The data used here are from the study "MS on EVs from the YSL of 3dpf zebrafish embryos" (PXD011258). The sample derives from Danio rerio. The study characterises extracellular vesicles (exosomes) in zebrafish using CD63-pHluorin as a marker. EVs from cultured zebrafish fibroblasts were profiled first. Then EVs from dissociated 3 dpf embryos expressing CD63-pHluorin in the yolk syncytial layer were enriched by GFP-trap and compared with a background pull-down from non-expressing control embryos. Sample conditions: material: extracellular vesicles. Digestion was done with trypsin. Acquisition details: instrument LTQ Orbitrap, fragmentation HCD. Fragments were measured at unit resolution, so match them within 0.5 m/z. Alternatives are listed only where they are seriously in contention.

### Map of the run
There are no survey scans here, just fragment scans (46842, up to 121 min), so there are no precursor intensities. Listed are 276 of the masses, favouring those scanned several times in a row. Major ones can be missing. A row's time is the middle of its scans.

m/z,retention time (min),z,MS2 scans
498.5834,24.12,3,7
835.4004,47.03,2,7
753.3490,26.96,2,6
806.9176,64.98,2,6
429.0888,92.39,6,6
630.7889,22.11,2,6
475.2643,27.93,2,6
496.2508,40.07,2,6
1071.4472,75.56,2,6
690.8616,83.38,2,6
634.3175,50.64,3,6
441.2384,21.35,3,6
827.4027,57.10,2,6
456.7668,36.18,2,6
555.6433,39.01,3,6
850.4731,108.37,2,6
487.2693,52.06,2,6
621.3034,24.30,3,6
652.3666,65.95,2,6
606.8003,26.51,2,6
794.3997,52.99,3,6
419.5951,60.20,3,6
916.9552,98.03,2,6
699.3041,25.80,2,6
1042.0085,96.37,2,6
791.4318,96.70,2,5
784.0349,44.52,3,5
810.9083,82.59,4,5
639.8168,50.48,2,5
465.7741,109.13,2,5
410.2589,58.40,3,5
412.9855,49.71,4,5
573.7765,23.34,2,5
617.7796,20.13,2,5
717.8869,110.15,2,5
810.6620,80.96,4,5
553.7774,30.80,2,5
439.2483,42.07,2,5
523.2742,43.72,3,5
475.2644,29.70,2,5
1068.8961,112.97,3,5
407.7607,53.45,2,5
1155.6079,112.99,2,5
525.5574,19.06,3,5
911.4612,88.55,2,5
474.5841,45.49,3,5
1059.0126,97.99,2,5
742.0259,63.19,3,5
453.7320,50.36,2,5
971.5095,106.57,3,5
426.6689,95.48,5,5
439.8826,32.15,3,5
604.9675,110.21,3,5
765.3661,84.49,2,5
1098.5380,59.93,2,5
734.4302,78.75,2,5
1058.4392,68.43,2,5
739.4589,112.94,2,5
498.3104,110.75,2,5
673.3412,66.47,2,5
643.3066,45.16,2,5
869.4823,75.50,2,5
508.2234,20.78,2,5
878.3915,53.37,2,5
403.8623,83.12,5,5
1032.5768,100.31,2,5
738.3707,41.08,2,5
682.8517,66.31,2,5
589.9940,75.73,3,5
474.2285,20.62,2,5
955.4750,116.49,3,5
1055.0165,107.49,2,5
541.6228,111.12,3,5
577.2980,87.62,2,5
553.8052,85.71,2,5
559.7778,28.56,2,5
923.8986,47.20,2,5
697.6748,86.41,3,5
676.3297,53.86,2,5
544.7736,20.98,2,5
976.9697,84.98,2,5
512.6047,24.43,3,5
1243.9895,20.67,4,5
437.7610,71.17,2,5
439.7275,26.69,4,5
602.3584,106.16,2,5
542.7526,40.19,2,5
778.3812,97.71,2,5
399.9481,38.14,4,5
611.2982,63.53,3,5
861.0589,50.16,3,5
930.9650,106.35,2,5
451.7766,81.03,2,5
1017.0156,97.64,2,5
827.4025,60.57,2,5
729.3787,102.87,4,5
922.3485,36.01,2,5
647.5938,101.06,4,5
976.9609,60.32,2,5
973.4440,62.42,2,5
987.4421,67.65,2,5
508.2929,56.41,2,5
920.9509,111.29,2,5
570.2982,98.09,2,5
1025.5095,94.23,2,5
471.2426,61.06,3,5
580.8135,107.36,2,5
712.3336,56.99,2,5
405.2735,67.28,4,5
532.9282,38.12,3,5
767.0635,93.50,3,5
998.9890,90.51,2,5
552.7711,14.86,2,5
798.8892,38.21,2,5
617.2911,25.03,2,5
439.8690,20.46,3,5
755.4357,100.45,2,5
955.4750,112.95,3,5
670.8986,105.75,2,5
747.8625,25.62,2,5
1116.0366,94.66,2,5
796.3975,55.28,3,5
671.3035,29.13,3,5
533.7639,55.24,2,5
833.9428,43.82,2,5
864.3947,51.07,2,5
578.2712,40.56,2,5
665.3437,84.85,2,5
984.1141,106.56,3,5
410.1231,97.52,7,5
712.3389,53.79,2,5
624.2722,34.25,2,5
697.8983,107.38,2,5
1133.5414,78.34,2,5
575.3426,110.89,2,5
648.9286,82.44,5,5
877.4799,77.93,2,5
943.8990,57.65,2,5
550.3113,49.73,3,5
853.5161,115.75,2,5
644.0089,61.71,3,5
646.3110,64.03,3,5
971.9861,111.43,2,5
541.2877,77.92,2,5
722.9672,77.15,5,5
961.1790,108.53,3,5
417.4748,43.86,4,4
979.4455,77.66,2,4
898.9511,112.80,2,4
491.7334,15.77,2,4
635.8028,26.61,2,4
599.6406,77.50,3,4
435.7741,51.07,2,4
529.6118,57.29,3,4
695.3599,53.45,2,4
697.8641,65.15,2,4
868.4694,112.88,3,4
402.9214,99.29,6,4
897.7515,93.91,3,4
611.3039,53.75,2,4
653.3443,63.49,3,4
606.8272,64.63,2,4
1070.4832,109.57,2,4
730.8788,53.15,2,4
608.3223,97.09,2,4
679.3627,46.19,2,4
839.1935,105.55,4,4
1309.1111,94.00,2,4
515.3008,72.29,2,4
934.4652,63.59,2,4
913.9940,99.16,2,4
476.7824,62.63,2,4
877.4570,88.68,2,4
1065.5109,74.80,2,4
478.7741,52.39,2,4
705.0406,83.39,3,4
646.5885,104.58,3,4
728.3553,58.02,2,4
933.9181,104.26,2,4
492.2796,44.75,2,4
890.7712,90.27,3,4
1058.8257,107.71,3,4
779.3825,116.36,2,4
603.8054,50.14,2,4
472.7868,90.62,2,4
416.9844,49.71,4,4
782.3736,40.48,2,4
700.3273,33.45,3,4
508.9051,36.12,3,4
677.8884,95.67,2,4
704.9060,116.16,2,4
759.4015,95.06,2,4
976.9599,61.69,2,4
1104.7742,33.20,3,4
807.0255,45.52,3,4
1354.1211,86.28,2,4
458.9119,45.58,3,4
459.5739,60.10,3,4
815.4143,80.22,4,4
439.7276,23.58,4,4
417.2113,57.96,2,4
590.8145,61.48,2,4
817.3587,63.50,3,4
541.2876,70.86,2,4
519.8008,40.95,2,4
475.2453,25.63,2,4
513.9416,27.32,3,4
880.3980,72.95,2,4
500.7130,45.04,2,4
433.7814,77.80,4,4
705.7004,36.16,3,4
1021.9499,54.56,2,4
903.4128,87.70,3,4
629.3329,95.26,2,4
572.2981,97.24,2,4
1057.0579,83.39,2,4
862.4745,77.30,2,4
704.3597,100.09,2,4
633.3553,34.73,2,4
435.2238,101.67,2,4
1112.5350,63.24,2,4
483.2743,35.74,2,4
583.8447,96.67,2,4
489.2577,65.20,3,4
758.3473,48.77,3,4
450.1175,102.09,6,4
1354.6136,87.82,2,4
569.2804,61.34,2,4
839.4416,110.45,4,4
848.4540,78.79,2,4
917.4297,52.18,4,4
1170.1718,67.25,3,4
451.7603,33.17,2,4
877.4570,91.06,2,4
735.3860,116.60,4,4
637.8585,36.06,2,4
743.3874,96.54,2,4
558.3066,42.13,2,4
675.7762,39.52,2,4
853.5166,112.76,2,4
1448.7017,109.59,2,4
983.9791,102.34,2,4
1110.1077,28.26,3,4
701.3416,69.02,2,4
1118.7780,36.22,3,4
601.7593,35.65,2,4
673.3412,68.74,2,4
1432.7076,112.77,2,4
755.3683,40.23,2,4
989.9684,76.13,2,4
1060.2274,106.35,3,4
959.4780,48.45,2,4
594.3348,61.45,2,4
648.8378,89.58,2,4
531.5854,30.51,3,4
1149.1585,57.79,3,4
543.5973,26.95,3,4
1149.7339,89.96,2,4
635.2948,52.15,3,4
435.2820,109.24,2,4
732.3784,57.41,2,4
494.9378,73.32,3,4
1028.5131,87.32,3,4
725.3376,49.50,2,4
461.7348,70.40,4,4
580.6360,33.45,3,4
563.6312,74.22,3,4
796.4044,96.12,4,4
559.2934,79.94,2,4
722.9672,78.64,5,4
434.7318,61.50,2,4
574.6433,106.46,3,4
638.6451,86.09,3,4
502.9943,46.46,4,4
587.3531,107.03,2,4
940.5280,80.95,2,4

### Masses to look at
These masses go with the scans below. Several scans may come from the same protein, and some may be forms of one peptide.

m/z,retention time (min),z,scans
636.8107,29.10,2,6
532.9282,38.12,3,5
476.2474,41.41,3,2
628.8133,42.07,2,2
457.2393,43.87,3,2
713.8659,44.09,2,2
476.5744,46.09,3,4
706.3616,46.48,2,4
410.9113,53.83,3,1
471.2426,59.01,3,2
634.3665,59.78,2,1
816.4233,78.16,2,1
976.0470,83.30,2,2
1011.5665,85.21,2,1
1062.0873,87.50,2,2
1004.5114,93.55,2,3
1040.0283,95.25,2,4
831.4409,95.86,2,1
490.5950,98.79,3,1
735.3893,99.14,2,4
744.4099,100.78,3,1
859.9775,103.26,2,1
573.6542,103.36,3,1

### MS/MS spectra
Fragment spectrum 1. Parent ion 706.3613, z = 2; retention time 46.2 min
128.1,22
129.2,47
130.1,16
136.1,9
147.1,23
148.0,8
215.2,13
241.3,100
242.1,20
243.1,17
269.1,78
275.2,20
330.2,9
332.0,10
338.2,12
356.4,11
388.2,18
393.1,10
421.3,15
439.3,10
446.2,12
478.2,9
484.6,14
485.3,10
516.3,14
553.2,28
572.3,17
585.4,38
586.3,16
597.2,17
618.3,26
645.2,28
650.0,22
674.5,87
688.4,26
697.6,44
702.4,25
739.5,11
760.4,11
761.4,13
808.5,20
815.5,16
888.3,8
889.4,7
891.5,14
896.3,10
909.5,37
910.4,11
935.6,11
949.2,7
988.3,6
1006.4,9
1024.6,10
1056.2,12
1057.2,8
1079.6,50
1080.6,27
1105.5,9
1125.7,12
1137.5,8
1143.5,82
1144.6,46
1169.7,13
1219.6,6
Sequences that fit:
1) [Delta:H(2)C(2)]-LESM[Oxidation]TYEQLKK 65%
From: Vitellogenin 1 (vtg1, Q1LWN2), if the peptide is right
Peak labels:
- 129.2: y1-H2O+ or y2-H2O++
- 136.1: immonium Y
- 147.1: y1+
- 241.3: a2+
- 269.1: b2+
- 275.2: y2+
- 338.2: b3-H2O+
- 388.2: y3+
- 516.3: y4+
- 572.3: y9++
- 697.6: precursor-H2O++
- 808.5: y6+
- 896.3: b7+
- 909.5: y7+
- 910.4: y7+ isotope
- 1006.4: b8-H2O+
- 1137.5: b9+
- 1143.5: y9+
- 1144.6: y9+ isotope

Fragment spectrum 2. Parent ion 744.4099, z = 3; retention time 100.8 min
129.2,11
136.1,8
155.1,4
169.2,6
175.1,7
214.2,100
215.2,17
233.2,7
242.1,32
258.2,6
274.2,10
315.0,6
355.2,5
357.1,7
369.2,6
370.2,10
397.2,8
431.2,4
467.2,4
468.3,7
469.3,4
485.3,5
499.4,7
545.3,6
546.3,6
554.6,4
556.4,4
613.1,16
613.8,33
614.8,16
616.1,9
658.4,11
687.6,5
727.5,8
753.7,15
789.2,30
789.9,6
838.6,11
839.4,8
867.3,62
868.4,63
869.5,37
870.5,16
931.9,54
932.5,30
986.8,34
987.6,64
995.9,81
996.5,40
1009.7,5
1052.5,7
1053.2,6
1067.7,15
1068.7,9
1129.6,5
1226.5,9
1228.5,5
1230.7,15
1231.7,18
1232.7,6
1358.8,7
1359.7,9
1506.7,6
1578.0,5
Sequences that fit:
1) [Carbamidomethyl]-ALQEGVAFQYAKPLLAAEVR 80%
From: Vitellogenin 1 (vtg1, Q1LWN2), if the peptide is right
Peak labels:
- 136.1: immonium Y
- 175.1: y1+
- 214.2: a2+
- 242.1: b2+
- 274.2: y2+
- 370.2: b3+
- 545.3: y5+
- 556.4: b5+
- 658.4: y6+
- 753.7: y13++
- 789.2: y14++
- 838.6: y15++
- 867.3: y16++
- 868.4: y8+
- 869.5: y8+ isotope
- 931.9: y17++
- 995.9: y18++
- 996.5: y9+
- 1067.7: y10+
- 1068.7: y10+ isotope
- 1230.7: y11+
- 1358.8: y12+

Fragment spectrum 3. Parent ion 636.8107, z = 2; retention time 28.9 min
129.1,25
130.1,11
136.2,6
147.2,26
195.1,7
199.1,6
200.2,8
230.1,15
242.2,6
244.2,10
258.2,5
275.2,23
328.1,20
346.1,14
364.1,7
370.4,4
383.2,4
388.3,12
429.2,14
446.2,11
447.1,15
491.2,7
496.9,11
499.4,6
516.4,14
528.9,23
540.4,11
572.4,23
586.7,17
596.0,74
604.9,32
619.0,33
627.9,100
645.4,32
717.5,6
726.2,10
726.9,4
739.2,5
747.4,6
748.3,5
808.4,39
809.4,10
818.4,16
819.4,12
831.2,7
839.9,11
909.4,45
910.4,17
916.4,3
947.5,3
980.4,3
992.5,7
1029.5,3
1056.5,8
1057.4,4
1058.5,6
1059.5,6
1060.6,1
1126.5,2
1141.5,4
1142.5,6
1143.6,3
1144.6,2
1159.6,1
Sequences that fit:
1) ESM[Oxidation]TYEQLKK 99%
From: Vitellogenin 1 (vtg1, Q1LWN2)
Peak labels:
- 129.1: y1-H2O+
- 136.2: immonium Y
- 147.2: y1+
- 199.1: b2-H2O+
- 258.2: y2-NH3+
- 275.2: y2+
- 346.1: b3-H2O+
- 364.1: b3+
- 370.4: y3-H2O+
- 388.3: y3+
- 446.2: y7-H2O++
- 447.1: b4-H2O+
- 499.4: y4-NH3+
- 516.4: y4+
- 528.9: y8++
- 572.4: y9++
- 627.9: precursor-H2O++
- 645.4: y5+
- 739.2: b6-H2O+
- 808.4: y6+
- 809.4: y6+ isotope
- 909.4: y7+
- 910.4: y7+ isotope
- 980.4: b8-H2O+
- 1056.5: y8+
- 1057.4: y8+ isotope

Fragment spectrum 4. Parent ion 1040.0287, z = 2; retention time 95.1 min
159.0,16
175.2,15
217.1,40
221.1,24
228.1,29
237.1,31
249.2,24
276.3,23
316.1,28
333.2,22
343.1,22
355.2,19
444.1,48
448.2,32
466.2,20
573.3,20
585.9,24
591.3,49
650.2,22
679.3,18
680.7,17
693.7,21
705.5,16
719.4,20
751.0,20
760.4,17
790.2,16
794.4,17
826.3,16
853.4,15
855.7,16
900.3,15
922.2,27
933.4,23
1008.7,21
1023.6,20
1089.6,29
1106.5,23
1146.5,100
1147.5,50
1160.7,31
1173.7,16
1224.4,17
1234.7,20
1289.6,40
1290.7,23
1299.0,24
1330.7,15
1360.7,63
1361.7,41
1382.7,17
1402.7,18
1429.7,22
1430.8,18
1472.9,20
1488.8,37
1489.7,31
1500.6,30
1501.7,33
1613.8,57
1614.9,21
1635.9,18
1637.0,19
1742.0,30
Sequences that fit:
1) TDVQFQAEARPSVALQTFA 99%
From: Vitellogenin 1 (vtg1, Q1LWN2)
Peak labels:
- 217.1: b2+
- 237.1: y2+
- 316.1: b3+
- 444.1: b4+
- 466.2: y4+
- 573.3: b5-H2O+
- 591.3: b5+
- 650.2: y6+
- 719.4: b6+
- 751.0: b14++
- 790.2: b7+
- 922.2: b17++
- 933.4: y9+
- 1089.6: y10+
- 1146.5: b10+
- 1147.5: b10+ isotope
- 1160.7: y11+
- 1289.6: y12+
- 1290.7: y12+ isotope
- 1330.7: b12+
- 1360.7: y13+
- 1361.7: y13+ isotope
- 1429.7: b13+
- 1430.8: b13+ isotope
- 1488.8: y14+
- 1489.7: y14+ isotope
- 1500.6: b14+
- 1501.7: b14+ isotope
- 1613.8: b15+
- 1614.9: b15+ isotope
- 1635.9: y15+
- 1637.0: y15+ isotope
- 1742.0: b16+

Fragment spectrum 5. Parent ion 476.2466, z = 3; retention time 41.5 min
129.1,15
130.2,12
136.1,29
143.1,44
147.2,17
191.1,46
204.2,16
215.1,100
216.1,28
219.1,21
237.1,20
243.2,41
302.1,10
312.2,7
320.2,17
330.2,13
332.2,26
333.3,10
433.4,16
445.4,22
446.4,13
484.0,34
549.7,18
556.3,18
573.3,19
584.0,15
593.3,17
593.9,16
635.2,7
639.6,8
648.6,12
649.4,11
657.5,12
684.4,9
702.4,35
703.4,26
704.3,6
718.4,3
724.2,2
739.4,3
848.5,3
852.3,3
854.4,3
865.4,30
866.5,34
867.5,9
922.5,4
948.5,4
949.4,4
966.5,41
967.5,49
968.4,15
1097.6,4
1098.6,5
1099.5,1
Sequences that fit:
1) LESMTYEQLK[Carbamidomethyl]K 75%
From: Vitellogenin 1 (vtg1, Q1LWN2), if the peptide is right
Peak labels:
- 129.1: y1-H2O+
- 136.1: immonium Y
- 147.2: y1+
- 215.1: a2+
- 243.2: b2+
- 302.1: a3+
- 312.2: b3-H2O+
- 330.2: b3+
- 332.2: y2+
- 433.4: y6++
- 445.4: y3+
- 484.0: y7++
- 549.7: y8++
- 556.3: y4-NH3+
- 573.3: y4+
- 593.3: y9++
- 657.5: y10++
- 684.4: y5-H2O+
- 702.4: y5+
- 848.5: y6-NH3+
- 854.4: b7+
- 865.4: y6+
- 948.5: y7-H2O+
- 949.4: y7-NH3+
- 966.5: y7+
- 1097.6: y8+

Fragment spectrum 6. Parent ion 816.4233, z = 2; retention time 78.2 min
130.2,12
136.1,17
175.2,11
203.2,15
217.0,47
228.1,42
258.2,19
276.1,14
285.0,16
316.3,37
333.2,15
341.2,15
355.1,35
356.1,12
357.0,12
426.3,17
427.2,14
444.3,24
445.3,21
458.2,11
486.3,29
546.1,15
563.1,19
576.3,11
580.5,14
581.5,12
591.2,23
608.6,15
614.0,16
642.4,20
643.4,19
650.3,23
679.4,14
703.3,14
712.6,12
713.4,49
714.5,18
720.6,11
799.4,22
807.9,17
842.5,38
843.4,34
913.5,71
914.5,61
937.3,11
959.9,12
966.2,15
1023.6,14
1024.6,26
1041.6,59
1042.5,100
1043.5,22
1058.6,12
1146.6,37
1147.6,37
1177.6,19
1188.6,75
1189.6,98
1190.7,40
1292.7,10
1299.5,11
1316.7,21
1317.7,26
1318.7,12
Against scan 4, this peptide measures about 447.21 Da lighter. Shared peaks include scan 4's b2+, b3+, b4+, b5+ and b10+. Shifted by that mass: that scan's y6+ to 203.2 (y2+ here), y9+ to 486.3 (y5+ here), y10+ to 642.4 (y6+ here), y11+ to 713.4 (y7+ here), y12+ to 842.5 (y8+ here).
Sequences that fit:
1) TDVQFQAEARPSVAL 99%
From: Vitellogenin 1 (vtg1, Q1LWN2)
Peak labels:
- 203.2: y2+
- 217.0: b2+
- 316.3: b3+
- 426.3: b4-H2O+
- 444.3: b4+
- 486.3: y5+
- 591.2: b5+
- 642.4: y6+
- 713.4: y7+
- 714.5: y7+ isotope
- 842.5: y8+
- 913.5: y9+
- 1023.6: y10-H2O+
- 1024.6: y10-NH3+
- 1041.6: y10+
- 1146.6: b10+
- 1188.6: y11+
- 1316.7: y12+

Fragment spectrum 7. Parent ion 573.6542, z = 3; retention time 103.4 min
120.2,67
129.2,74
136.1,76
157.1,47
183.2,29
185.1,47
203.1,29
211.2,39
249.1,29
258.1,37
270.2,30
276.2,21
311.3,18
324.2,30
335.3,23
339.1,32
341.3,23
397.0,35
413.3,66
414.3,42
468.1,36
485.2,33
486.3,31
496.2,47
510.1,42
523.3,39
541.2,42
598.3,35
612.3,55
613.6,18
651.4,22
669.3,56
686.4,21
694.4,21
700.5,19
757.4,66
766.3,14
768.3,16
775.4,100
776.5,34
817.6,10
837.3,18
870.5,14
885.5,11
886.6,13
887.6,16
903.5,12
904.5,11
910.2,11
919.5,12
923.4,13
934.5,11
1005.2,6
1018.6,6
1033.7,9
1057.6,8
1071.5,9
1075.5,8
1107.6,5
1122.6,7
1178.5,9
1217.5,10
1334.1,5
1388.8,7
Sequences that fit:
1) ALQEGVAFQYAKPLLA 99%
From: Vitellogenin 1 (vtg1, Q1LWN2)
Peak labels:
- 120.2: immonium F
- 136.1: immonium Y
- 157.1: a2+
- 185.1: b2+
- 203.1: y2+
- 335.3: b7++
- 413.3: y4+
- 523.3: y5-H2O+
- 541.2: y5+
- 598.3: b6+
- 612.3: y6+
- 669.3: b7+
- 757.4: y7-H2O+
- 768.3: y14++
- 775.4: y7+
- 776.5: y7+ isotope
- 903.5: y8+
- 1107.6: b10+
- 1178.5: b11+
- 1388.8: y13-H2O+

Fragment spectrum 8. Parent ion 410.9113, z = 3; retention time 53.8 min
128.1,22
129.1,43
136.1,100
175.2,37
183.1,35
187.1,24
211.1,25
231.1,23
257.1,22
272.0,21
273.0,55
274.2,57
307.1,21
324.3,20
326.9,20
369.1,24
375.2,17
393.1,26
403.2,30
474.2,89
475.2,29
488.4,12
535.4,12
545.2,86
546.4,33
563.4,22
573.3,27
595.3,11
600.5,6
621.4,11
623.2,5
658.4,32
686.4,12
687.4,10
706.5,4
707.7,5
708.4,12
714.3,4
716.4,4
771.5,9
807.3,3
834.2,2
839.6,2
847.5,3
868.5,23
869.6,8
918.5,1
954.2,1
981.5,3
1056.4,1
Sequences that fit:
1) YAKPLLAAEVR 99%
From: Vitellogenin 1 (vtg1, Q1LWN2)
Peak labels:
- 136.1: immonium Y
- 175.2: y1+
- 257.1: y2-NH3+
- 273.0: y5++
- 274.2: y2+
- 403.2: y3+
- 474.2: y4+
- 475.2: y4+ isotope
- 545.2: y5+
- 546.4: y5+ isotope
- 573.3: b5+
- 658.4: y6+
- 686.4: b6+
- 771.5: y7+
- 868.5: y8+
- 869.6: y8+ isotope

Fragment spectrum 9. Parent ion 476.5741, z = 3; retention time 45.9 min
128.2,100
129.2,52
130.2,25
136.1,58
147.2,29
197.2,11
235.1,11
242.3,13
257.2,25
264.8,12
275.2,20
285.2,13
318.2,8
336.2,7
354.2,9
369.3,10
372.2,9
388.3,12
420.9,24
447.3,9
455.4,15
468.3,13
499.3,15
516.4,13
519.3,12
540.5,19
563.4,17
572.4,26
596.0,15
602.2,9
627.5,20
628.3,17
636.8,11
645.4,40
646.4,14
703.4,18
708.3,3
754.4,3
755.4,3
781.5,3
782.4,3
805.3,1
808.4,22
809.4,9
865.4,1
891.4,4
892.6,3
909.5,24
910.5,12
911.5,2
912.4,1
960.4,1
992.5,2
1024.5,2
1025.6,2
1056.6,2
Relative to scan 3, the neutral mass is about 155.09 Da heavier. Recurring here: that scan's y2+, y3+, y4+, y5+, y6+, y7+, y8+ and y9++. Shifted by that mass: that scan's b3+ to 519.3 (b4+ here).
Sequences that fit:
1) [Acetyl]-LESM[Oxidation]TYEQLKK 90%
From: Vitellogenin 1 (vtg1, Q1LWN2)
Peak labels:
- 128.2: a1+
- 136.1: immonium Y
- 147.2: y1+
- 257.2: a2+
- 275.2: y2+
- 285.2: b2+
- 354.2: b3-H2O+
- 372.2: b3+
- 388.3: y3+
- 455.4: y7++
- 499.3: y4-NH3+
- 516.4: y4+
- 519.3: b4+
- 563.4: y9-H2O++
- 572.4: y9++
- 636.8: y10++
- 645.4: y5+
- 646.4: y5+ isotope
- 808.4: y6+
- 809.4: y6+ isotope
- 909.5: y7+
- 910.5: y7+ isotope
- 912.4: b7+
- 1056.6: y8+

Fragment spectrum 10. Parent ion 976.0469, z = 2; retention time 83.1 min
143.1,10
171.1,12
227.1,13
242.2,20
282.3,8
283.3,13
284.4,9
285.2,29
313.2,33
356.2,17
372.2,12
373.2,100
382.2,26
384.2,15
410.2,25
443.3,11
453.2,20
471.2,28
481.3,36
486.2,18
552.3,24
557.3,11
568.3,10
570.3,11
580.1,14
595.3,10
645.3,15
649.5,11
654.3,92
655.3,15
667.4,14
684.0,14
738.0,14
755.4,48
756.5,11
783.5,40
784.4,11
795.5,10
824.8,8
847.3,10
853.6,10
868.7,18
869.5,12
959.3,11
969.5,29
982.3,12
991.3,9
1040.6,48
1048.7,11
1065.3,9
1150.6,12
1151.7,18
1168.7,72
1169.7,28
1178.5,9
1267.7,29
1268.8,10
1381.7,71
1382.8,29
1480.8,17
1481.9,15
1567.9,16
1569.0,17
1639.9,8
Sequences that fit:
1) AVAAASVNVQATITPALPEK 99%
From: Vitellogenin 1 (vtg1, Q1LWN2)
Peak labels:
- 143.1: a2+
- 171.1: b2+
- 242.2: b3+
- 285.2: a4+
- 313.2: b4+
- 356.2: a5+
- 373.2: y3+
- 384.2: b5+
- 443.3: a6+
- 453.2: b6-H2O+
- 471.2: b6+
- 486.2: y4+
- 552.3: b7-H2O+
- 557.3: y5+
- 570.3: b7+
- 654.3: y6+
- 655.3: y6+ isotope
- 667.4: b8-NH3+
- 755.4: y7+
- 756.5: y7+ isotope
- 783.5: b9+
- 784.4: b9+ isotope
- 969.5: y9+
- 1040.6: y10+
- 1150.6: y11-H2O+
- 1168.7: y11+
- 1169.7: y11+ isotope
- 1267.7: y12+
- 1268.8: y12+ isotope
- 1381.7: y13+
- 1382.8: y13+ isotope
- 1480.8: y14+
- 1481.9: y14+ isotope
- 1567.9: y15+
- 1569.0: y15+ isotope

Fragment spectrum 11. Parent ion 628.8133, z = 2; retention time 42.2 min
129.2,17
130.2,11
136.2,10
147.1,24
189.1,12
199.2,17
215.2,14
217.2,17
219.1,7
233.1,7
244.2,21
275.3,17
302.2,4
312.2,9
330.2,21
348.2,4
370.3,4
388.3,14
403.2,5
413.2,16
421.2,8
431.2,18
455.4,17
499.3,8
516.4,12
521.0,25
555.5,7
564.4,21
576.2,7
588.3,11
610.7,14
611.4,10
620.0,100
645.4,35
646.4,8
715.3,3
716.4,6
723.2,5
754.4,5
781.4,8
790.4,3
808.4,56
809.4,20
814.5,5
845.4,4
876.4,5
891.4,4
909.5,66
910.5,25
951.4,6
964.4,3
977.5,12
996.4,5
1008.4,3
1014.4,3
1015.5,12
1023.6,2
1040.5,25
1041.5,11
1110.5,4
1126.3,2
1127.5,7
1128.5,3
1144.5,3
Against scan 3, the neutral mass is about 15.99 Da lighter. Recurring here: scan 3's y1+, y2+, y3+, y4+, y5+, y6+ and y7+. Shifted by that mass, divided by the ion's charge: scan 3's b3+ to 348.2, y8+ to 1040.5, y8++ to 521.0, y9++ to 564.4.
Sequences that fit:
1) ESMTYEQLKK 99%
From: Vitellogenin 1 (vtg1, Q1LWN2)
Peak labels:
- 129.2: y1-H2O+
- 136.2: immonium Y
- 147.1: y1+
- 189.1: a2+
- 199.2: b2-H2O+
- 217.2: b2+
- 275.3: y2+
- 330.2: b3-H2O+
- 348.2: b3+
- 370.3: y3-H2O+
- 388.3: y3+
- 421.2: a4+
- 431.2: b4-H2O+
- 455.4: y7++
- 499.3: y4-NH3+
- 516.4: y4+
- 521.0: y8++
- 564.4: y9++
- 620.0: precursor-H2O++
- 645.4: y5+
- 646.4: y5+ isotope
- 723.2: b6-H2O+
- 790.4: y6-H2O+
- 808.4: y6+
- 809.4: y6+ isotope
- 891.4: y7-H2O+
- 909.5: y7+
- 910.5: y7+ isotope
- 964.4: b8-H2O+
- 1023.6: y8-NH3+
- 1040.5: y8+
- 1041.5: y8+ isotope
- 1127.5: y9+
- 1128.5: y9+ isotope

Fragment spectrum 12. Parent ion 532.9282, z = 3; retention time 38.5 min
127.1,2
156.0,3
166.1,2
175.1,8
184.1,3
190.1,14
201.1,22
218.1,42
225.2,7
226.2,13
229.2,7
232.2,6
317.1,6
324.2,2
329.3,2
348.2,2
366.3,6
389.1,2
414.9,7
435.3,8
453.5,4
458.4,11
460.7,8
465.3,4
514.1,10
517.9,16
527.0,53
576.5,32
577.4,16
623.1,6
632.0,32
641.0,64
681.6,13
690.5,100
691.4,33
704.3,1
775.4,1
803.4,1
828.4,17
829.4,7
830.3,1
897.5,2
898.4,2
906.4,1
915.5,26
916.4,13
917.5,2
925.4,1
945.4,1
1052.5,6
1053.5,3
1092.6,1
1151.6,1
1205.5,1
Sequences that fit:
1) GC[Carbamidomethyl]VEVHSHNAAFIR 99%
From: Vitellogenin 1 (vtg1, Q1LWN2)
Peak labels:
- 175.1: y1+
- 190.1: a2+
- 201.1: b2-NH3+
- 218.1: b2+
- 317.1: b3+
- 414.9: y7++
- 435.3: y3+
- 458.4: y8++
- 460.7: y12+++
- 514.1: y13+++
- 517.9: y9-H2O++
- 576.5: y10++
- 577.4: y5+
- 632.0: y11-H2O++
- 641.0: y11++
- 681.6: y12-H2O++
- 690.5: y12++
- 691.4: y6+
- 828.4: y7+
- 829.4: y7+ isotope
- 906.4: b8+
- 915.5: y8+
- 916.4: y8+ isotope
- 1052.5: y9+
- 1053.5: y9+ isotope
- 1151.6: y10+

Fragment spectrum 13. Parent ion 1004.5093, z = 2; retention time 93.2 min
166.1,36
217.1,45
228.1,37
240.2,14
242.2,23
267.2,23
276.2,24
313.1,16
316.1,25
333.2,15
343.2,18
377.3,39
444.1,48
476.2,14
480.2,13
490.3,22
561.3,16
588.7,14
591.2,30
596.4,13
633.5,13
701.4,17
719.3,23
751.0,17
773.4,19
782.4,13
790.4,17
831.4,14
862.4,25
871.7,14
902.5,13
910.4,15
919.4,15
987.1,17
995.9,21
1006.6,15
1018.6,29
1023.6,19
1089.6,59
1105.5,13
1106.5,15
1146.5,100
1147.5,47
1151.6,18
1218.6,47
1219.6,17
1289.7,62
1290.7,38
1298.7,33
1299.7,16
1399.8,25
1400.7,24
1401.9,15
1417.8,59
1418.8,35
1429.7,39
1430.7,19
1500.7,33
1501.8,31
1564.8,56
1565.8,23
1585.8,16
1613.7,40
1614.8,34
Against scan 4, this peptide measures about 71.04 Da lighter. Shared peaks include scan 4's b5+, b6+, b7+, b10+, b13+, b14+, b14++ and b15+. Moved by the same mass: scan 4's y2+ to 166.1 (y1+ here), y9+ to 862.4 (y8+ here), y10+ to 1018.6 (y9+ here), y11+ to 1089.6 (y10+ here), y12+ to 1218.6 (y11+ here).
Sequences that fit:
1) TDVQFQAEARPSVALQTF 99%
From: Vitellogenin 1 (vtg1, Q1LWN2)
Peak labels:
- 166.1: y1+
- 217.1: b2+
- 267.2: y2+
- 316.1: b3+
- 444.1: b4+
- 490.3: y4-H2O+
- 561.3: y5-H2O+
- 591.2: b5+
- 701.4: b6-H2O+
- 719.3: b6+
- 751.0: b14++
- 773.4: b7-NH3+
- 790.4: b7+
- 862.4: y8+
- 902.5: b8-NH3+
- 919.4: b8+
- 1018.6: y9+
- 1089.6: y10+
- 1146.5: b10+
- 1147.5: b10+ isotope
- 1218.6: y11+
- 1219.6: y11+ isotope
- 1289.7: y12+
- 1290.7: y12+ isotope
- 1399.8: y13-H2O+
- 1417.8: y13+
- 1418.8: y13+ isotope
- 1429.7: b13+
- 1430.7: b13+ isotope
- 1500.7: b14+
- 1501.8: b14+ isotope
- 1564.8: y14+
- 1565.8: y14+ isotope
- 1585.8: a15+
- 1613.7: b15+
- 1614.8: b15+ isotope

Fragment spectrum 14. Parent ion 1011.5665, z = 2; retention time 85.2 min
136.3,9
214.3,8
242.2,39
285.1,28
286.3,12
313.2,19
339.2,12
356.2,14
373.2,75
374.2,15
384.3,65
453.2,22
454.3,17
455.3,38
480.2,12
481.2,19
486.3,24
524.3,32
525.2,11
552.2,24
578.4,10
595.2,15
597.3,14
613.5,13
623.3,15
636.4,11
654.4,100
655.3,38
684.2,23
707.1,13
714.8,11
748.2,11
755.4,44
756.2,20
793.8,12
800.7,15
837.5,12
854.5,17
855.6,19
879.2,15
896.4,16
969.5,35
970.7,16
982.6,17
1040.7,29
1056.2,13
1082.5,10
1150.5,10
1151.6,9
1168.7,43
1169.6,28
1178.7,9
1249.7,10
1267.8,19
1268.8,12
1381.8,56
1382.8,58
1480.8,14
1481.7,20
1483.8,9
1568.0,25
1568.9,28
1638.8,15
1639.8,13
Against scan 10, this peptide measures about 71.04 Da heavier. Shared peaks include scan 10's y4+, y6+, y9+, y10+, y11+, y13+, y14+ and y15+. Shifted by that mass: that scan's b2+ to 242.2 (b3+ here), b3+ to 313.2 (b4+ here), b4+ to 384.3 (b5+ here), b5+ to 455.3 (b6+ here), b9+ to 854.5 (b10+ here).
Sequences that fit:
1) AAVAAASVNVQATITPALPEK 99%
From: Vitellogenin 1 (vtg1, Q1LWN2)
Peak labels:
- 214.3: a3+
- 242.2: b3+
- 285.1: a4+
- 313.2: b4+
- 356.2: y3-NH3+ or a5+
- 373.2: y3+
- 374.2: y3+ isotope
- 384.3: b5+
- 455.3: b6+
- 486.3: y4+
- 524.3: b7-H2O+
- 525.2: b7-H2O+ isotope
- 623.3: b8-H2O+
- 636.4: y6-H2O+
- 654.4: y6+
- 655.3: y6+ isotope
- 755.4: y7+ or b9+
- 837.5: b10-NH3+
- 854.5: b10+
- 855.6: y17++
- 969.5: y9+
- 970.7: y9+ isotope
- 982.6: b11+
- 1040.7: y10+
- 1168.7: y11+
- 1169.6: y11+ isotope
- 1249.7: b14-H2O+ or y12-H2O+
- 1267.8: y12+ or b14+
- 1381.8: y13+
- 1382.8: y13+ isotope
- 1480.8: y14+
- 1568.0: y15+
- 1568.9: y15+ isotope
- 1638.8: y16+
- 1639.8: y16+ isotope

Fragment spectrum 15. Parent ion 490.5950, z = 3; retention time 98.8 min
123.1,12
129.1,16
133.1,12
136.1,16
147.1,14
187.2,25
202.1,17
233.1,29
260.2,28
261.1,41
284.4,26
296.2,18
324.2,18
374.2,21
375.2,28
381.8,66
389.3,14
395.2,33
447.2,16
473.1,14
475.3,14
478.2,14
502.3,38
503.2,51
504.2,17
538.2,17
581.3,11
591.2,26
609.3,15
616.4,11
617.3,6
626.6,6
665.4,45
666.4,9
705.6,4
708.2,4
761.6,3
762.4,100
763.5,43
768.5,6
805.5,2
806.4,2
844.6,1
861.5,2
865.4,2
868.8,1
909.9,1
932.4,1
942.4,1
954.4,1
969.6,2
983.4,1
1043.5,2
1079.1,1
Sequences that fit:
1) TLC[Carbamidomethyl]YAVPYIEIK 99%
From: Vitellogenin 1 (vtg1, Q1LWN2)
Peak labels:
- 129.1: y1-H2O+
- 136.1: immonium Y
- 147.1: y1+
- 187.2: a2+
- 260.2: y2+
- 375.2: b3+
- 381.8: y6++
- 389.3: y3+
- 502.3: y4+
- 538.2: b4+
- 581.3: a5+
- 591.2: b5-H2O+
- 609.3: b5+
- 665.4: y5+
- 666.4: y5+ isotope
- 708.2: b6+
- 762.4: y6+
- 763.5: y6+ isotope
- 805.5: b7+
- 861.5: y7+

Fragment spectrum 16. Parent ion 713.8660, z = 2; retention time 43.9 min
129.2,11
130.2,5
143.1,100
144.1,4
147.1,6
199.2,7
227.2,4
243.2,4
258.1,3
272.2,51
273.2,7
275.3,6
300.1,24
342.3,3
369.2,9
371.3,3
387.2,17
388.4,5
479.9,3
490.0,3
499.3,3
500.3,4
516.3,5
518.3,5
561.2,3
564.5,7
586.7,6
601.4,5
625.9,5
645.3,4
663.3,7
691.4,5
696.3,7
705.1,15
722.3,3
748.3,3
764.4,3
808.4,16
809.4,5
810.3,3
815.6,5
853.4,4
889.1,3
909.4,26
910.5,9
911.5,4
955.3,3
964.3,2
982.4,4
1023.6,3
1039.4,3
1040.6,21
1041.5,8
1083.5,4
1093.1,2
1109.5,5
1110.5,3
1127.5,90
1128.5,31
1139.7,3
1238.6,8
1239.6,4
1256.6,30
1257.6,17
Compared with scan 11, the neutral mass is about 170.11 Da heavier. Recurring here: that scan's y2+, y4+, y5+, y6+, y7+, y8+, y9+ and y9++. Shifted by that mass: scan 11's b2+ to 387.2 (b3+ here), b3+ to 518.3 (b4+ here).
Sequences that fit:
1) [Carbamidomethyl]-LESMTYEQLKK 80%
From: Vitellogenin 1 (vtg1, Q1LWN2), if the peptide is right
Peak labels:
- 129.2: y1-H2O+
- 143.1: a1+
- 147.1: y1+
- 258.1: y2-NH3+
- 272.2: a2+
- 275.3: y2+
- 300.1: b2+
- 369.2: b3-H2O+
- 371.3: y3-NH3+
- 387.2: b3+
- 499.3: y4-NH3+
- 500.3: b4-H2O+
- 516.3: y4+
- 518.3: b4+
- 564.5: y9++
- 601.4: b5-H2O+
- 645.3: y5+
- 705.1: precursor-H2O++
- 764.4: b6-H2O+
- 808.4: y6+
- 809.4: y6+ isotope
- 909.4: y7+
- 910.5: y7+ isotope
- 1023.6: y8-NH3+
- 1039.4: b8+
- 1040.6: y8+
- 1041.5: y8+ isotope
- 1109.5: y9-H2O+
- 1127.5: y9+
- 1128.5: y9+ isotope
- 1238.6: y10-H2O+
- 1256.6: y10+
- 1257.6: y10+ isotope

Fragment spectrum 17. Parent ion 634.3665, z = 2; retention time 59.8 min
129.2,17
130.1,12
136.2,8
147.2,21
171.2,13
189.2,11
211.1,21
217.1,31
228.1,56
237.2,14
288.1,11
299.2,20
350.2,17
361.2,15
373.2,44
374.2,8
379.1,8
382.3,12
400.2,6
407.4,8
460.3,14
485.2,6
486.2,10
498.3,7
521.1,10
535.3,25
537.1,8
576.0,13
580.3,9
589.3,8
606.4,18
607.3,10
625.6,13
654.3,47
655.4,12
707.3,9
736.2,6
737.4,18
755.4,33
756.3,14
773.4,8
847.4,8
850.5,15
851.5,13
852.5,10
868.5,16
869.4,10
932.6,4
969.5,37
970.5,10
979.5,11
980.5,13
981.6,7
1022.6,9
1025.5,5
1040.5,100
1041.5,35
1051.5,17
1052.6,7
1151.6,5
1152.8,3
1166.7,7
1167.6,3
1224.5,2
Relative to scan 10, the neutral mass is about 683.36 Da lighter. The peaks in common include scan 10's y3+, y4+, y6+, y7+, y9+ and y10+.
Sequences that fit:
1) VQATITPALPEK 99%
From: Vitellogenin 1 (vtg1, Q1LWN2)
Peak labels:
- 129.2: y1-H2O+
- 147.2: y1+
- 211.1: b2-NH3+
- 228.1: b2+
- 299.2: b3+
- 373.2: y3+
- 374.2: y3+ isotope
- 382.3: b4-H2O+
- 400.2: b4+
- 486.2: y4+
- 625.6: precursor-H2O++
- 654.3: y6+
- 655.4: y6+ isotope
- 737.4: y7-H2O+
- 755.4: y7+
- 756.3: y7+ isotope
- 850.5: y8-H2O+
- 868.5: y8+
- 869.4: y8+ isotope
- 969.5: y9+
- 970.5: y9+ isotope
- 1022.6: y10-H2O+
- 1040.5: y10+
- 1041.5: y10+ isotope
- 1151.6: y11-NH3+
- 1152.8: y11-NH3+ isotope

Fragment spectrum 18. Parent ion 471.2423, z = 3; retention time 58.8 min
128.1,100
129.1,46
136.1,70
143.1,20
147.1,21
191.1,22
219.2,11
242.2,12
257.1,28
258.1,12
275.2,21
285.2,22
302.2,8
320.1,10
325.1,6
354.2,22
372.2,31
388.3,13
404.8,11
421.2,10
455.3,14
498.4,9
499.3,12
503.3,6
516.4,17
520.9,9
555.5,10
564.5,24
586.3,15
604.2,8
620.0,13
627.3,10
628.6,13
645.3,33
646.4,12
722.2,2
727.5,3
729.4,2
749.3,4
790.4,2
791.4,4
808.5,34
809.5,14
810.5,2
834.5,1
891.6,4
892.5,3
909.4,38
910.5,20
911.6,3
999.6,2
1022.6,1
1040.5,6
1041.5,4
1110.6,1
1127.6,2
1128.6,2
Against scan 9, the neutral mass is about 16.00 Da lighter. The peaks in common include that scan's y1+, y2+, y3+, y4+, y5+, y6+, y7+ and y7++. Moved by the same mass, divided by the ion's charge: scan 9's b4+ to 503.3, y8+ to 1040.5, y9++ to 564.5.
Sequences that fit:
1) [Acetyl]-LESMTYEQLKK 90%
From: Vitellogenin 1 (vtg1, Q1LWN2)
Peak labels:
- 128.1: a1+
- 136.1: immonium Y
- 143.1: b2++
- 147.1: y1+
- 257.1: a2+
- 275.2: y2+
- 285.2: b2+
- 354.2: b3-H2O+
- 372.2: b3+
- 388.3: y3+
- 404.8: y6++
- 455.3: y7++
- 498.4: y4-H2O+
- 499.3: y4-NH3+
- 503.3: b4+
- 516.4: y4+
- 520.9: y8++
- 555.5: y9-H2O++
- 564.5: y9++
- 586.3: b5-H2O+
- 604.2: b5+
- 620.0: y10-H2O++
- 645.3: y5+
- 646.4: y5+ isotope
- 749.3: b6-H2O+
- 790.4: y6-H2O+
- 791.4: y6-NH3+
- 808.5: y6+
- 809.5: y6+ isotope
- 891.6: y7-H2O+
- 909.4: y7+
- 910.5: y7+ isotope
- 1040.5: y8+
- 1041.5: y8+ isotope
- 1127.6: y9+

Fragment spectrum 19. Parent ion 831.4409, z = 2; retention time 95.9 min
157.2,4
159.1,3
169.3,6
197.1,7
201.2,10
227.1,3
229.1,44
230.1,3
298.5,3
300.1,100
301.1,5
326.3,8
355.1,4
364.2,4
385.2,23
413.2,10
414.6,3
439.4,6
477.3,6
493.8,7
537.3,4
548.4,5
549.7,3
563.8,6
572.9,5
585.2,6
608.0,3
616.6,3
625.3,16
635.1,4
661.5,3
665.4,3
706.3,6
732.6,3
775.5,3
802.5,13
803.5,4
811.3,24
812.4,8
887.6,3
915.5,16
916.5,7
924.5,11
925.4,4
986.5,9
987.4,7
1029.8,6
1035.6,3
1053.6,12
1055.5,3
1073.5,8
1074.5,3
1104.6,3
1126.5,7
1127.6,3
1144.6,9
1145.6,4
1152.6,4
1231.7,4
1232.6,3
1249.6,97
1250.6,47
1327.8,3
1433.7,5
Sequences that fit:
1) VEALPVELPEHIASAS 99%
From: Vitellogenin 1 (vtg1, Q1LWN2)
Peak labels:
- 159.1: y2-H2O+
- 201.2: a2+
- 229.1: b2+
- 300.1: b3+
- 385.2: a4+
- 413.2: b4+
- 585.2: y6+
- 625.3: y12++
- 811.3: y8+
- 812.4: y8+ isotope
- 924.5: y9+
- 925.4: y9+ isotope
- 1053.6: y10+
- 1152.6: y11+
- 1249.6: y12+
- 1250.6: y12+ isotope
- 1327.8: b12+
- 1433.7: y14+

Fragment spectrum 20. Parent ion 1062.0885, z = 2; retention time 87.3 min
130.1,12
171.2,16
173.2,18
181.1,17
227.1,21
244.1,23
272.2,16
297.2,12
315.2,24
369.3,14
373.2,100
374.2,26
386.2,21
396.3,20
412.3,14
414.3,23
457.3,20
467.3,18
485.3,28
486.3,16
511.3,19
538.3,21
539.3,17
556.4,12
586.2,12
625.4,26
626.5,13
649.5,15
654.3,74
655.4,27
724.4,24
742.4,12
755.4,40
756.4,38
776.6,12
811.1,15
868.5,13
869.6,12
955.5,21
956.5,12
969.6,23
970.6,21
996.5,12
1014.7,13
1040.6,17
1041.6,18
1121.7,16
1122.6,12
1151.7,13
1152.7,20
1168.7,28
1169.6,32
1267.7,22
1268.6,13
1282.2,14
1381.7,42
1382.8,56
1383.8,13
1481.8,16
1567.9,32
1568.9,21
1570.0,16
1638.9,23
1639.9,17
Compared with scan 14, this peptide measures about 101.04 Da heavier. Recurring here: scan 14's y4+, y6+, y9+, y10+, y11+, y13+, y15+ and y16+. Moved by the same mass: scan 14's b4+ to 414.3 (b5+ here), b5+ to 485.3 (b6+ here), b6+ to 556.4 (b7+ here), b10+ to 955.5 (b11+ here).
Sequences that fit:
1) TAAVAAASVNVQATITPALPEK 95%
2) TAAAVAASVNVQATITPALPEK 5%
Two adjacent residues could be the other way round.
From: Vitellogenin 1 (vtg1, Q1LWN2)
Peak labels, taking the likeliest candidate:
- 173.2: b2+
- 227.1: b3-NH3+
- 244.1: b3+
- 315.2: a4+
- 373.2: y3+
- 374.2: y3+ isotope
- 386.2: a5+
- 396.3: b5-H2O+
- 414.3: b5+
- 457.3: a6+
- 467.3: b6-H2O+
- 485.3: b6+
- 486.3: y4+
- 538.3: b7-H2O+
- 556.4: b7+
- 625.4: b8-H2O+ or y12-H2O++
- 654.3: y6+
- 655.4: y6+ isotope
- 724.4: b9-H2O+
- 742.4: b9+
- 755.4: y7+
- 811.1: y16-H2O++
- 868.5: y8+
- 955.5: b11+
- 956.5: b11+ isotope
- 969.6: y9+
- 1040.6: y10+
- 1168.7: y11+
- 1267.7: y12+
- 1268.6: y12+ isotope
- 1381.7: y13+
- 1567.9: y15+
- 1568.9: y15+ isotope
- 1638.9: y16+
- 1639.9: y16+ isotope

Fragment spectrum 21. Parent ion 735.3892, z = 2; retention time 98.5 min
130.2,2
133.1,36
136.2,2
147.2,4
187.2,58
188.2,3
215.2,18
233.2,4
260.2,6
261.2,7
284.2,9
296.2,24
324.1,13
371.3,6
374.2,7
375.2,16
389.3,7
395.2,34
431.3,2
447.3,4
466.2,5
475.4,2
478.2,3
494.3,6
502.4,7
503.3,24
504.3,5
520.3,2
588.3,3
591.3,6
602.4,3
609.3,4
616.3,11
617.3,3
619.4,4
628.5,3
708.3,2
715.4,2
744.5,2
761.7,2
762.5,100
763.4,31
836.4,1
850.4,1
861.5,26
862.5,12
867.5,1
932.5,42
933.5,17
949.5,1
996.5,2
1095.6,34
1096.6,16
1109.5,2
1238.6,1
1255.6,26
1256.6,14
The same neutral mass as scan 15, in a different charge state and at about the same time. Recurring here: scan 15's b5+, b6+, y1+, y2+, y3+, y4+, y6+ and y7+.
Sequences that fit:
1) TLC[Carbamidomethyl]YAVPYIEIK 99%
From: Vitellogenin 1 (vtg1, Q1LWN2)
Peak labels:
- 136.2: immonium Y
- 147.2: y1+
- 187.2: a2+
- 215.2: b2+
- 260.2: y2+
- 371.3: y3-H2O+
- 375.2: b3+
- 389.3: y3+
- 431.3: y7++
- 502.4: y4+
- 520.3: b4-H2O+
- 591.3: b5-H2O+
- 609.3: b5+
- 619.4: y10-H2O++
- 628.5: y10++
- 708.3: b6+
- 762.5: y6+
- 763.4: y6+ isotope
- 861.5: y7+
- 862.5: y7+ isotope
- 932.5: y8+
- 933.5: y8+ isotope
- 1095.6: y9+
- 1096.6: y9+ isotope
- 1238.6: y10-NH3+
- 1255.6: y10+
- 1256.6: y10+ isotope

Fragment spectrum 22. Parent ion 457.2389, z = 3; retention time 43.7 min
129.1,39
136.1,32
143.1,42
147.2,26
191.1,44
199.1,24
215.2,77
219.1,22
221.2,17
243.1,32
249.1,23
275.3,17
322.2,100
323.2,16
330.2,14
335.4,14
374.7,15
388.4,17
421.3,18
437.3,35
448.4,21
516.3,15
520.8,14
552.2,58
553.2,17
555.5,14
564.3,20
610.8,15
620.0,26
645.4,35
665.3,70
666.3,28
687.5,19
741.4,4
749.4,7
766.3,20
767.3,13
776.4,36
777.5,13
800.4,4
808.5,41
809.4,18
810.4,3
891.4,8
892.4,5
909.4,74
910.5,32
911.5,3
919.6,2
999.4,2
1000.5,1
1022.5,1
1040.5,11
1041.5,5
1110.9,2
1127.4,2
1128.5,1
Relative to scan 18, the neutral mass is about 42.01 Da lighter. The peaks in common include that scan's y4+, y5+, y6+, y7+, y8+, y8++, y9+ and y9++. Moved by the same mass: scan 18's b2+ to 243.1, b3+ to 330.2.
Sequences that fit:
1) LESMTYEQLKK 99%
From: Vitellogenin 1 (vtg1, Q1LWN2)
Peak labels:
- 129.1: y1-H2O+
- 136.1: immonium Y
- 147.2: y1+
- 215.2: a2+
- 243.1: b2+
- 275.3: y2+
- 330.2: b3+
- 388.4: y3+
- 516.3: y4+
- 520.8: y8++
- 555.5: y9-H2O++
- 564.3: y9++
- 620.0: y10-H2O++
- 645.4: y5+
- 808.5: y6+
- 809.4: y6+ isotope
- 891.4: y7-H2O+
- 892.4: y7-H2O+ isotope
- 909.4: y7+
- 910.5: y7+ isotope
- 1040.5: y8+
- 1041.5: y8+ isotope
- 1127.4: y9+
- 1128.5: y9+ isotope

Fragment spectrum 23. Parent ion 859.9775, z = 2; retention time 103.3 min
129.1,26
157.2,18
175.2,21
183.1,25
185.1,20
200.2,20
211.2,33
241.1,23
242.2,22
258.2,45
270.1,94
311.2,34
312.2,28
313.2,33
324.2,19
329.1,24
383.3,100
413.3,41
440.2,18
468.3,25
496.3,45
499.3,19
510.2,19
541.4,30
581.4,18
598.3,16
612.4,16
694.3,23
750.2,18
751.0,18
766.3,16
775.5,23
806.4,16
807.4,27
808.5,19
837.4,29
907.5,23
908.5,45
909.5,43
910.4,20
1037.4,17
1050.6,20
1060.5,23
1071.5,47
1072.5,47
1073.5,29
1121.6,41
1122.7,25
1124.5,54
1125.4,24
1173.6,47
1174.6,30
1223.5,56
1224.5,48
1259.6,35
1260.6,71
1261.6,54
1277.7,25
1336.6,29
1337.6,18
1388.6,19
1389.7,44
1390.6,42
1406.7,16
Same neutral mass as scan 7, at another charge and at about the same time. The peaks in common include that scan's b2+, b6+, y4+, y5+, y6+ and y7+.
Sequences that fit:
1) ALQEGVAFQYAKPLLA 99%
From: Vitellogenin 1 (vtg1, Q1LWN2)
Peak labels:
- 157.2: a2+
- 185.1: b2+
- 313.2: b3+
- 413.3: y4+
- 499.3: b5+
- 541.4: y5+
- 581.4: b6-NH3+
- 598.3: b6+
- 612.4: y6+
- 775.5: y7+
- 1050.6: y9+
- 1121.6: y10+
- 1122.7: y10+ isotope
- 1277.7: y12+
- 1406.7: y13+

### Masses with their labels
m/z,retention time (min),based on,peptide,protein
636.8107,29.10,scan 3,ESM[Oxidation]TYEQLKK,vtg1
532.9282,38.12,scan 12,GC[Carbamidomethyl]VEVHSHNAAFIR,vtg1
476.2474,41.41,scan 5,LESMTYEQLK[Carbamidomethyl]K (uncertain),"vtg1, if the peptide is right"
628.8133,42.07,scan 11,ESMTYEQLKK,vtg1
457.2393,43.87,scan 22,LESMTYEQLKK,vtg1
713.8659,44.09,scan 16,[Carbamidomethyl]-LESMTYEQLKK (uncertain),"vtg1, if the peptide is right"
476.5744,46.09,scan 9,[Acetyl]-LESM[Oxidation]TYEQLKK,vtg1
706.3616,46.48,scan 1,[Delta:H(2)C(2)]-LESM[Oxidation]TYEQLKK (uncertain),"vtg1, if the peptide is right"
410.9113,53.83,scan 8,YAKPLLAAEVR,vtg1
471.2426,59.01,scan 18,[Acetyl]-LESMTYEQLKK,vtg1
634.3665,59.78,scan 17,VQATITPALPEK,vtg1
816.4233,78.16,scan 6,TDVQFQAEARPSVAL,vtg1
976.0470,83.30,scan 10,AVAAASVNVQATITPALPEK,vtg1
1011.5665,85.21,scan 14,AAVAAASVNVQATITPALPEK,vtg1
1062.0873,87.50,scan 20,TAAVAAASVNVQATITPALPEK,vtg1
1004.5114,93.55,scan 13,TDVQFQAEARPSVALQTF,vtg1
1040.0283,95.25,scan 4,TDVQFQAEARPSVALQTFA,vtg1
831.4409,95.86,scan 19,VEALPVELPEHIASAS,vtg1
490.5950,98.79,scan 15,TLC[Carbamidomethyl]YAVPYIEIK,vtg1
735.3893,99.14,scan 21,TLC[Carbamidomethyl]YAVPYIEIK,vtg1
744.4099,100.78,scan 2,[Carbamidomethyl]-ALQEGVAFQYAKPLLAAEVR (uncertain),"vtg1, if the peptide is right"
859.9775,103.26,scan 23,ALQEGVAFQYAKPLLA,vtg1
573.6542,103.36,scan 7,ALQEGVAFQYAKPLLA,vtg1

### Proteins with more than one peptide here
- Scans 3, 4, 6, 7, 8, 9, 10, 11, 12, 13, 14, 15, 17, 18, 19, 20, 21, 22 and 23: 14 peptides of Vitellogenin 1 (vtg1, Q1LWN2). These scans cover residues 770-789, 806-857, 897-912 and 969-994 of its 1362 residues. Scans 1, 2, 5 and 16 may belong here too.